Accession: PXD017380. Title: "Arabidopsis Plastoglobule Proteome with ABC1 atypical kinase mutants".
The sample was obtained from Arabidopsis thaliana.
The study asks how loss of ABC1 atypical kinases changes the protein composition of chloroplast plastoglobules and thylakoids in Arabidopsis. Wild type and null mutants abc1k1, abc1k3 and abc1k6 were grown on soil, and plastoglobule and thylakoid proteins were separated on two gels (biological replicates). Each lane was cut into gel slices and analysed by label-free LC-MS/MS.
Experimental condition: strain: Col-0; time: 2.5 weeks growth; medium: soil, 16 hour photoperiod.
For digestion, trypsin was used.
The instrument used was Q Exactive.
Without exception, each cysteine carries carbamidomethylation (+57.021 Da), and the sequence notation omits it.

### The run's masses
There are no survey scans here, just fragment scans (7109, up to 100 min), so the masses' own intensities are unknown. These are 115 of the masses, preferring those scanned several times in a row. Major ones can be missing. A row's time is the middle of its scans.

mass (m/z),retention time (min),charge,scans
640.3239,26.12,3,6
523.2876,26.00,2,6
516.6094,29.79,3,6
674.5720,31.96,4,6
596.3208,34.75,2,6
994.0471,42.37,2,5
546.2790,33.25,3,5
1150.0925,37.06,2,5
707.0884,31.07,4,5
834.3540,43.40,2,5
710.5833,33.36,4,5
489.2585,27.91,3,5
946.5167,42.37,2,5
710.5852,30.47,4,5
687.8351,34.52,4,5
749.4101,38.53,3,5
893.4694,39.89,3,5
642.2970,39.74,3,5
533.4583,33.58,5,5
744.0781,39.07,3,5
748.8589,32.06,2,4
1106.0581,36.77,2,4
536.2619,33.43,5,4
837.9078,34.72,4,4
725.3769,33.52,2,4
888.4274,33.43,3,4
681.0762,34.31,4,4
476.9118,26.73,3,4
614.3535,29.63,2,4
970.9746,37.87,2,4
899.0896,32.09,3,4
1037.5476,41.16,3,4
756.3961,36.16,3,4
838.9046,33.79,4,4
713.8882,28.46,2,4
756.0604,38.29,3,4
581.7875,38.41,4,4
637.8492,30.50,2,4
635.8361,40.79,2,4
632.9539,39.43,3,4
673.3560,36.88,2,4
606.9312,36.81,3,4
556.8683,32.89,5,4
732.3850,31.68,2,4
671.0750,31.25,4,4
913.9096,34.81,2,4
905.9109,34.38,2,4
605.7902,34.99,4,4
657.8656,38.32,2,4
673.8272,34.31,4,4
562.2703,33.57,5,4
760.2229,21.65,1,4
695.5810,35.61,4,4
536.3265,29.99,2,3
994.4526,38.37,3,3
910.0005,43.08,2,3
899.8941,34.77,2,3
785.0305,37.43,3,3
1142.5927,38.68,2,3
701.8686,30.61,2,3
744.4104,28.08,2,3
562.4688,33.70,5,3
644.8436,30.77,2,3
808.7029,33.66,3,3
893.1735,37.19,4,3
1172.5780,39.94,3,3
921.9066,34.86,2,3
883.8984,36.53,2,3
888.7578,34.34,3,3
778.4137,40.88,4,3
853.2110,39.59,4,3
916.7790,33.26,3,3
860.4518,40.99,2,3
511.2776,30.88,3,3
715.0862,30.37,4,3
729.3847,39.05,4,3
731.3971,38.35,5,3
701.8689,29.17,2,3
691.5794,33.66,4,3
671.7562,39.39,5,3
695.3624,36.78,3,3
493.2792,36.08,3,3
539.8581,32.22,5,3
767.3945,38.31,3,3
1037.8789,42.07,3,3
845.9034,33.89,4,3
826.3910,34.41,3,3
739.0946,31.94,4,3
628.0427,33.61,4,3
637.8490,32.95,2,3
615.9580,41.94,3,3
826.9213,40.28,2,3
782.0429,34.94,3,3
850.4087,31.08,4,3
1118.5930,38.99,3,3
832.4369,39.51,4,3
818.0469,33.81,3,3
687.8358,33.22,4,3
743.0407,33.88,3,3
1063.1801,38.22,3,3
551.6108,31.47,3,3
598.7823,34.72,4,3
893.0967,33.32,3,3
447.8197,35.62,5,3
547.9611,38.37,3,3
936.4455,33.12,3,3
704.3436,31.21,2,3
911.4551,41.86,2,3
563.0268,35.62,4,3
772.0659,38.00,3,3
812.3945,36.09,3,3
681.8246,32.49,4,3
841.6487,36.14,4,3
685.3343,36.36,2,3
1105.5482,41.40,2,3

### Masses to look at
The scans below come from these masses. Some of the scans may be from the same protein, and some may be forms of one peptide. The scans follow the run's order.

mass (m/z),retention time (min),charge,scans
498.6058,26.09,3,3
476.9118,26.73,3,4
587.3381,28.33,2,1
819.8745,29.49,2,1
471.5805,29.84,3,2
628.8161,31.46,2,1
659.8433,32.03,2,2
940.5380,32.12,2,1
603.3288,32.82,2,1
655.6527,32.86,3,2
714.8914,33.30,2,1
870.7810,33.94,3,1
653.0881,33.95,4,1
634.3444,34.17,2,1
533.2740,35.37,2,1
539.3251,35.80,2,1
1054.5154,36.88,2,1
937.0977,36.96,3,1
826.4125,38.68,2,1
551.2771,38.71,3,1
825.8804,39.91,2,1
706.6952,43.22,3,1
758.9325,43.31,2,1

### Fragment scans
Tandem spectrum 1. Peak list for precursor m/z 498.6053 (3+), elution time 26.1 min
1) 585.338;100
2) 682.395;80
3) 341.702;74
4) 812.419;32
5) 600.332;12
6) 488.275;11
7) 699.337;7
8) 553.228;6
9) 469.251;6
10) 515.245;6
Call: LKQETPDPPEALR, strong, 90%
Identified fragments: 341.702 [y6^2+]; 488.275 [y4]; 585.338 [y5]; 600.332 [b5]; 682.395 [y6]; 812.419 [b7]

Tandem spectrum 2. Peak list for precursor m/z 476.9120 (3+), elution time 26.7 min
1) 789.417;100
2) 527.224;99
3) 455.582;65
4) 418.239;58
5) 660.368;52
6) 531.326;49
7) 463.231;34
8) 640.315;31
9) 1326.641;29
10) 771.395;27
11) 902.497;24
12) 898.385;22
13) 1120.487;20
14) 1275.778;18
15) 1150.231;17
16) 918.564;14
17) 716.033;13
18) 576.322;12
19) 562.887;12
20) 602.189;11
Call: HM[Oxidation]EIIEEIDKR, very strong, 99%
Identified fragments: 418.239 [y3]; 455.582 [parent-64^3+]; 463.231 [b4-64]; 527.224 [b4]; 531.326 [y4]; 640.315 [b5]; 660.368 [y5]; 771.395 [y6-18]; 789.417 [y6]; 898.385 [b7]; 902.497 [y7]

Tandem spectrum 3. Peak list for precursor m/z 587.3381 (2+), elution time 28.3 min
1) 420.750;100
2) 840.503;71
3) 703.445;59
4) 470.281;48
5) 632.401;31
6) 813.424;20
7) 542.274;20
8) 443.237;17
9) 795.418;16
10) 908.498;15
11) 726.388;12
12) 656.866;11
Call: YAVHALASITK, very strong, 99%
Identified fragments: 420.750 [y8^2+]; 470.281 [y9^2+]; 542.274 [b5]; 632.401 [y6]; 703.445 [y7]; 726.388 [b7]; 795.418 [b8-18]; 813.424 [b8]; 840.503 [y8]; 908.498 [b9-18]

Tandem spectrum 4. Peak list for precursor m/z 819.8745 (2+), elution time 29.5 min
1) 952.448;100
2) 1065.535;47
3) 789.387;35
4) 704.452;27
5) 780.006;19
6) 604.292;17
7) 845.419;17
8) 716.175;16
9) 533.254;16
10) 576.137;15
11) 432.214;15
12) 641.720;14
Call: ENSDQLYNAATQER, strong, 90%
Identified fragments: 432.214 [y3]; 789.387 [y7]; 952.448 [y8]; 1065.535 [y9]

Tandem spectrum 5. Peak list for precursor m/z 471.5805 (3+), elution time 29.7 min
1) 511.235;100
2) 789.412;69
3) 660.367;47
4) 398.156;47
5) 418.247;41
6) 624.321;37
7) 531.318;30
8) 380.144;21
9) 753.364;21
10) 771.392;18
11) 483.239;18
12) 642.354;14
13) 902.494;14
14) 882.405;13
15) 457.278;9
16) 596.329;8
Relative to scan 2, the neutral mass is about 15.99 Da lighter. Recurring here: scan 2's y3, y4, y5, y6 and y7. Moved by the same mass: scan 2's b4 to 511.235, b5 to 624.321, b7 to 882.405.
Call: HMEIIEEIDKR, very strong, 99%
Identified fragments: 380.144 [b3-18]; 398.156 [b3]; 418.247 [y3]; 483.239 [a4]; 511.235 [b4]; 531.318 [y4]; 624.321 [b5]; 642.354 [y5-18]; 660.367 [y5]; 753.364 [b6]; 771.392 [y6-18]; 789.412 [y6]; 882.405 [b7]; 902.494 [y7]

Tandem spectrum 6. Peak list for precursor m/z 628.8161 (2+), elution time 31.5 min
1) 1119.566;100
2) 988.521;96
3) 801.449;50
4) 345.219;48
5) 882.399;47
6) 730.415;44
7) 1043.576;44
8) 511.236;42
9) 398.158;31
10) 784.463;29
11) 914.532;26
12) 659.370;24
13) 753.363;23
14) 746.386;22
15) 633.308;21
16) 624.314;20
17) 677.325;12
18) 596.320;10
Relative to scan 5, this peptide measures about 156.10 Da lighter. Shared peaks include that scan's b4, b5, b6 and b7. Moved by the same mass: that scan's y6 to 633.308 (y5 here), y7 to 746.386 (y6 here).
Call: HMEIIEEIDK, very strong, 99%
Identified fragments: 511.236 [b4]; 596.320 [a5]; 624.314 [b5]; 633.308 [y5]; 746.386 [y6]; 753.363 [b6]; 882.399 [b7]; 988.521 [y8]; 1119.566 [y9]
Apparently also in the isolation window: VLELAASVQPTK [z=2] - 659.370 [y6]; 801.449 [y8]; 914.532 [y9]; 1043.576 [y10]

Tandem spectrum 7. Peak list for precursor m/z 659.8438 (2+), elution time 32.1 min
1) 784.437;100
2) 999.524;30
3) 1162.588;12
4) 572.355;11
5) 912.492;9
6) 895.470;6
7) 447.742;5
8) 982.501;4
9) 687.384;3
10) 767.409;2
Call: GVYSQPDNILGR, very strong, 99%
Identified fragments: 447.742 [y8-18^2+]; 572.355 [y5]; 687.384 [y6]; 767.409 [y7-17]; 784.437 [y7]; 895.470 [y8-17]; 912.492 [y8]; 982.501 [y9-17]; 999.524 [y9]; 1162.588 [y10]

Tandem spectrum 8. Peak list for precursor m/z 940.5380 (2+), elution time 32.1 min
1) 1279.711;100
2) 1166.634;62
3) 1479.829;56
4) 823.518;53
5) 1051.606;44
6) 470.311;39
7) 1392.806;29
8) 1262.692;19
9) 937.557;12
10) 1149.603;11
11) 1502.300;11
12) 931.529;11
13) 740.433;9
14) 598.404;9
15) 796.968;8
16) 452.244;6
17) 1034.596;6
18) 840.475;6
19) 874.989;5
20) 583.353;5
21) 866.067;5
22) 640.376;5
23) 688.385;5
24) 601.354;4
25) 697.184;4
Call: ISSLSILDNNPQKPVVR, very strong, 99%
Identified fragments: 470.311 [y4]; 583.353 [b6-18]; 598.404 [y5]; 601.354 [b6]; 688.385 [y12-17^2+]; 796.968 [y14^2+]; 823.518 [y7]; 840.475 [y15^2+]; 874.989 [y16-18^2+]; 931.529 [parent-18^2+]; 937.557 [y8]; 1051.606 [y9]; 1149.603 [y10-17]; 1166.634 [y10]; 1262.692 [y11-17]; 1279.711 [y11]; 1392.806 [y12]; 1479.829 [y13]

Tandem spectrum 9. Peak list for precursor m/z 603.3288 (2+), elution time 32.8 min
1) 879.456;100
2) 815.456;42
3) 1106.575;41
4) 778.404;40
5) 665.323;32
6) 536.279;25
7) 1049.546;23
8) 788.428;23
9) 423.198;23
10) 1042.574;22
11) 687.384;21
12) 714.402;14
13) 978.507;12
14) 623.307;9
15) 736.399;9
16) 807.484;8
Call: VGGITLEIM[Oxidation]EK, very strong, 99%
Identified fragments: 423.198 [y3]; 536.279 [y4]; 665.323 [y5]; 778.404 [y6]; 815.456 [y7-64]; 879.456 [y7]; 1049.546 [y9]; 1106.575 [y10]

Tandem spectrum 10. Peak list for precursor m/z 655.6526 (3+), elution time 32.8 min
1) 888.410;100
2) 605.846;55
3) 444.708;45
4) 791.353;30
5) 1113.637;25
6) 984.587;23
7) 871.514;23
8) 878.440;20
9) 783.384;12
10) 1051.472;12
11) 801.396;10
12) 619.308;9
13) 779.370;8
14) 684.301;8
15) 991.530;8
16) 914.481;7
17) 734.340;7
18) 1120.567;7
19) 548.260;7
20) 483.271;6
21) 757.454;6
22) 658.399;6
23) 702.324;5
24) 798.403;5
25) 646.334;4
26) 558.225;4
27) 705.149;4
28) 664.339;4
Call: AQQICTVLYPGDATENGK, strong, 90%
Identified fragments: 444.708 [y9^2+]; 619.308 [y6]; 702.324 [b6]; 734.340 [y7]; 783.384 [b7-18]; 791.353 [y8]; 801.396 [b7]; 888.410 [y9]; 914.481 [b8]; 1051.472 [y10]

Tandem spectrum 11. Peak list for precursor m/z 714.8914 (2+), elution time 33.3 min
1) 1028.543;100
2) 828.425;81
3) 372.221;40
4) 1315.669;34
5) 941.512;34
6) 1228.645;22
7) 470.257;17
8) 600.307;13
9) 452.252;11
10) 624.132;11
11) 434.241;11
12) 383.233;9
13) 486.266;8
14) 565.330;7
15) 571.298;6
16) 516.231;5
Compared with scan 8, this peptide measures about 451.29 Da lighter. Moved by the same mass: that scan's y7 to 372.221 (y3 here), y8 to 486.266 (y4 here), y9 to 600.307 (y5 here), y11 to 828.425 (y7 here), y12 to 941.512 (y8 here).
Call: ISSLSILDNNPQK, very strong, 99%
Identified fragments: 372.221 [y3]; 383.233 [b4-18]; 470.257 [b5-18]; 486.266 [y4]; 600.307 [y5]; 828.425 [y7]; 941.512 [y8]; 1028.543 [y9]; 1228.645 [y11]; 1315.669 [y12]

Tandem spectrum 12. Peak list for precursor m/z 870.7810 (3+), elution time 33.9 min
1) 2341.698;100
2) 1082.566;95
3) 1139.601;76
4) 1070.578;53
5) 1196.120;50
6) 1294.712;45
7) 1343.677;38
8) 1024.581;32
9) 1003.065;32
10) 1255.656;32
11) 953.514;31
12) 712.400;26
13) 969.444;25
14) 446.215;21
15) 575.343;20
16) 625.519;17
Call: M[Oxidation]ANLCVVSSHTVNGVAQLHSDILK via the M+1 peak, strong, 90%
Identified fragments: 446.215 [b4]; 575.343 [y5]; 712.400 [y6]; 1024.581 [y9]; 1082.566 [y20^2+]; 1196.120 [y22^2+]; 1294.712 [y12]

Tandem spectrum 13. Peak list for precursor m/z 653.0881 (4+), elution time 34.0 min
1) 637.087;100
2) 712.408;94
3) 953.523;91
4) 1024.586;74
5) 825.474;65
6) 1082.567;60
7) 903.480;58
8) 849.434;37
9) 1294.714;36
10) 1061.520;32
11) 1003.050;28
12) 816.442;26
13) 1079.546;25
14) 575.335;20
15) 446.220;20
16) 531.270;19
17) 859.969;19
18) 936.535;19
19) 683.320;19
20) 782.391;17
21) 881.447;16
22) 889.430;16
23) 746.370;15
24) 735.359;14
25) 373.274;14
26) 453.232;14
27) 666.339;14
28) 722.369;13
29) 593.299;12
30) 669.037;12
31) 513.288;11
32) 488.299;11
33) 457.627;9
Call: M[Oxidation]ANLCVVSSHTVNGVAQLHSDILK, very strong, 99%
Identified fragments: 373.274 [y3]; 488.299 [y4]; 575.335 [y5]; 637.087 [parent-64^4+]; 712.408 [y6]; 816.442 [y15^2+]; 825.474 [y7]; 859.969 [y16^2+]; 903.480 [y17^2+]; 953.523 [y8]; 1024.586 [y9]; 1061.520 [b20^2+]; 1082.567 [y20^2+]; 1294.714 [y12]

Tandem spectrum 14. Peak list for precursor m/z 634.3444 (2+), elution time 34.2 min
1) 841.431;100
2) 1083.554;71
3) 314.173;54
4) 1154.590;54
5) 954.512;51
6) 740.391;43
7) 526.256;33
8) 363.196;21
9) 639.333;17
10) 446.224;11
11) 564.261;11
Call: LAELTTLYESK, very strong, 99%
Identified fragments: 314.173 [b3]; 526.256 [y4]; 639.333 [y5]; 740.391 [y6]; 841.431 [y7]; 954.512 [y8]; 1083.554 [y9]; 1154.590 [y10]

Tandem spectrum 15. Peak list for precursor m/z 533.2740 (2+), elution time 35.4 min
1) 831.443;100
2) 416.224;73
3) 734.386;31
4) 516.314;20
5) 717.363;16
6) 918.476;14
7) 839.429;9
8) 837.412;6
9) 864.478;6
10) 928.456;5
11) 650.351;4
Call: FSPW[Dioxidation]EIVR, strong, 90%
Identified fragments: 416.224 [y6^2+]; 516.314 [y4]; 717.363 [y5-17]; 734.386 [y5]; 831.443 [y6]; 918.476 [y7]

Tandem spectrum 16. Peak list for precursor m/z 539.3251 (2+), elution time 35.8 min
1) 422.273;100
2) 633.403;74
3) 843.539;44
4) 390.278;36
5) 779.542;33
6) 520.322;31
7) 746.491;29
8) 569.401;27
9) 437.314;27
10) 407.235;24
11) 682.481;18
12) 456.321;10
Call: YAPLILIM[Oxidation]K, very strong, 99%
Identified fragments: 390.278 [y7-64^2+]; 407.235 [y3]; 422.273 [y7^2+]; 437.314 [PLIL internal]; 456.321 [y4-64]; 520.322 [y4]; 569.401 [y5-64]; 633.403 [y5]; 746.491 [y6]; 779.542 [y7-64]; 843.539 [y7]

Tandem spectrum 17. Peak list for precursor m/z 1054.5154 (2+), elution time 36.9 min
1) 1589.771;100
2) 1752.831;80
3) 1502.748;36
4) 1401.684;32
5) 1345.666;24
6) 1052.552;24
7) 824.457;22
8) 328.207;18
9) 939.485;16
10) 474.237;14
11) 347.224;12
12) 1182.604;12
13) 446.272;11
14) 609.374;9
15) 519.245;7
Call: AGNIYSTGYELDGSAYVISK, strong, 90%
Identified fragments: 347.224 [y3]; 824.457 [y8]; 939.485 [y9]; 1052.552 [y10]; 1401.684 [y13]; 1502.748 [y14]; 1589.771 [y15]; 1752.831 [y16]

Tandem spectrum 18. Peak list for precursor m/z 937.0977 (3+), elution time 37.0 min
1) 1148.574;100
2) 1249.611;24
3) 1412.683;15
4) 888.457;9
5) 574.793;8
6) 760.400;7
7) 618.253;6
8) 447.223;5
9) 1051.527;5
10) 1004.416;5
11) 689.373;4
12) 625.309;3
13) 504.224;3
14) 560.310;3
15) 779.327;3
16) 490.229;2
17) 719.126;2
Call: FENFTGTMVTTN[Deamidated]ESTEEYKSHISR, very weak, 20%; alternatively FEN[Deamidated]FTGTMVTTNESTEEYKSHISR, very weak, 5%; alternatively EDENKEM[Oxidation]DVIVSESGNGTGILEGENK, very weak, 5%
Identified fragments under the best match: 574.793 [y9^2+]; 625.309 [y10^2+]; 779.327 [b7-18]; 1148.574 [y9]; 1249.611 [y10]

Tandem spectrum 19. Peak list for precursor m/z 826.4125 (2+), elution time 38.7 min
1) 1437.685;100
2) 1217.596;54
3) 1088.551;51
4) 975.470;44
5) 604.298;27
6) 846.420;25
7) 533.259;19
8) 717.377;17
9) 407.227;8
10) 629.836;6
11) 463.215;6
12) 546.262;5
Call: TLGYELEEIAEQEK, very strong, 99%
Identified fragments: 533.259 [y4]; 546.262 [b5-18]; 604.298 [y5]; 717.377 [y6]; 846.420 [y7]; 975.470 [y8]; 1088.551 [y9]; 1217.596 [y10]; 1437.685 [y12]

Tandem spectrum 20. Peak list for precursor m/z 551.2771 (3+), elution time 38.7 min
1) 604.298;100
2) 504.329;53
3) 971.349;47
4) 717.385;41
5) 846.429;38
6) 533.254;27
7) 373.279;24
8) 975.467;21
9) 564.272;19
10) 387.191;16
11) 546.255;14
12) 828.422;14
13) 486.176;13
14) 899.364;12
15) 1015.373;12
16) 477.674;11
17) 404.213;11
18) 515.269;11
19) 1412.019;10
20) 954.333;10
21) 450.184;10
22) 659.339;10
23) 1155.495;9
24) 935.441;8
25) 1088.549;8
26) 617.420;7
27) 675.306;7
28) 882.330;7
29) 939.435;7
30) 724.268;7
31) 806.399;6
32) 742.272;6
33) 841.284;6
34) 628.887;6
Same neutral mass as scan 19, in a different charge state and at about the same time. Shared peaks include that scan's y4, y5, y6, y7, y8 and y9.
Call: TLGYELEEIAEQEK, very strong, 99%
Identified fragments: 387.191 [y3-17]; 404.213 [y3]; 533.254 [y4]; 546.255 [b5-18]; 564.272 [b5]; 604.298 [y5]; 659.339 [b6-18]; 717.385 [y6]; 806.399 [b7]; 828.422 [y7-18]; 846.429 [y7]; 935.441 [b8]; 975.467 [y8]; 1088.549 [y9]

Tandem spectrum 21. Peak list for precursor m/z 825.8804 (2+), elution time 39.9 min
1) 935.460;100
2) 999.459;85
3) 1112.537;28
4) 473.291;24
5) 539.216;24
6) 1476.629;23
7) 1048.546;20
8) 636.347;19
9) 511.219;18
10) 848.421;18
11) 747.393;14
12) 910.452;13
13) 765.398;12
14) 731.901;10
Call: [Gln->pyro-Glu]-QTYYLSM[Oxidation]EYLQGR, very strong, 99%
Identified fragments: 473.291 [y4]; 511.219 [a4]; 539.216 [b4]; 636.347 [y5]; 747.393 [y6-18]; 765.398 [y6]; 935.460 [y8-64]; 999.459 [y8]; 1048.546 [y9-64]; 1112.537 [y9]; 1476.629 [b12]

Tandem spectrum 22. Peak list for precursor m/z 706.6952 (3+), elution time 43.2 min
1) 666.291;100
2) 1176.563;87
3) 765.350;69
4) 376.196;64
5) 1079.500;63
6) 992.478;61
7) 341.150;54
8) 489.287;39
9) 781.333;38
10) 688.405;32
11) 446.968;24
Call: FLDLLPENPSGGLVTW[Dioxidation]DGR, very weak, 35%
Identified fragments: 666.291 [y5]; 765.350 [y6]; 992.478 [y9]; 1079.500 [y10]; 1176.563 [y11]

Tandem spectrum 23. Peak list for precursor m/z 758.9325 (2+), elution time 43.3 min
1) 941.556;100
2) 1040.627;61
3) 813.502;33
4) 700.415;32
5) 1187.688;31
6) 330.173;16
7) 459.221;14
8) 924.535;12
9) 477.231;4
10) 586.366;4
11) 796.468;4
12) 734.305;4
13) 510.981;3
Call: DLTFVQLNQLIGR, very strong, 99%
Identified fragments: 459.221 [b4-18]; 477.231 [b4]; 586.366 [y5]; 700.415 [y6]; 796.468 [y7-17]; 813.502 [y7]; 924.535 [y8-17]; 941.556 [y8]; 1040.627 [y9]; 1187.688 [y10]

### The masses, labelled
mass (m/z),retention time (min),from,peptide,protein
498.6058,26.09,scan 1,LKQETPDPPEALR,PREP1
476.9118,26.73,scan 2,HM[Oxidation]EIIEEIDKR,PHS2
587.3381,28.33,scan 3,YAVHALASITK,PDS5A
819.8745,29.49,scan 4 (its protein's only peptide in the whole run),ENSDQLYNAATQER,FTSHI1 (rests on one peptide)
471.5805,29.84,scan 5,HMEIIEEIDKR,PHS2
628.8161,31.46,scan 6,HMEIIEEIDK,PHS2
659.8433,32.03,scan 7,GVYSQPDNILGR,PREP1 (or a close relative)
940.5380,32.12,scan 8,ISSLSILDNNPQKPVVR,PHS2
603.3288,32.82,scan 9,VGGITLEIM[Oxidation]EK,PNP1
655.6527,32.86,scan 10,AQQICTVLYPGDATENGK,PHS2
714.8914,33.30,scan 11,ISSLSILDNNPQK,PHS2
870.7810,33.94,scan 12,M[Oxidation]ANLCVVSSHTVNGVAQLHSDILK via the M+1 peak,PHS2
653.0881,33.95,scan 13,M[Oxidation]ANLCVVSSHTVNGVAQLHSDILK,PHS2
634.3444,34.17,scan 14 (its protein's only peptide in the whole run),LAELTTLYESK,RHD3 (rests on one peptide)
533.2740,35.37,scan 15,FSPW[Dioxidation]EIVR,PHS2
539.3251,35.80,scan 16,YAPLILIM[Oxidation]K,PNP1
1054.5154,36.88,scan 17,AGNIYSTGYELDGSAYVISK,PREP1
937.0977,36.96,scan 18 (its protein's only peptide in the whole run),FENFTGTMVTTN[Deamidated]ESTEEYKSHISR (only a guess),"KIN12C, if the peptide is right (rests on one peptide)"
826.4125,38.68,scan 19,TLGYELEEIAEQEK,PHS2
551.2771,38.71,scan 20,TLGYELEEIAEQEK,PHS2
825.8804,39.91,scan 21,[Gln->pyro-Glu]-QTYYLSM[Oxidation]EYLQGR,PHS2
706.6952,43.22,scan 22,FLDLLPENPSGGLVTW[Dioxidation]DGR (only a guess),"PREP1, if the peptide is right"
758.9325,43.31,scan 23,DLTFVQLNQLIGR,PREP1 (or a close relative)

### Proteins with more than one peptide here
- Scans 1, 7, 17 and 23: 4 peptides of Presequence protease 1, chloroplastic/mitochondrial (PREP1, Q9LJL3). These scans cover residues 265-276, 608-620, 693-705 and 902-921 of its 1080 residues. 2 of the peptides could also come from a close relative. Scan 22 may belong here too.
- Scans 2, 5, 6, 8, 10, 11, 12, 13, 15, 19, 20 and 21: 9 peptides of Alpha-glucan phosphorylase 2, cytosolic (PHS2, Q9SD76). These scans cover residues 84-96, 117-130, 189-196, 277-294, 401-411 and 427-467 of its 841 residues.
- Scans 9 and 16: 2 peptides of Polyribonucleotide nucleotidyltransferase 1, chloroplastic (PNP1, Q8GZQ3). These scans cover residues 650-660 and 690-698 of its 922 residues.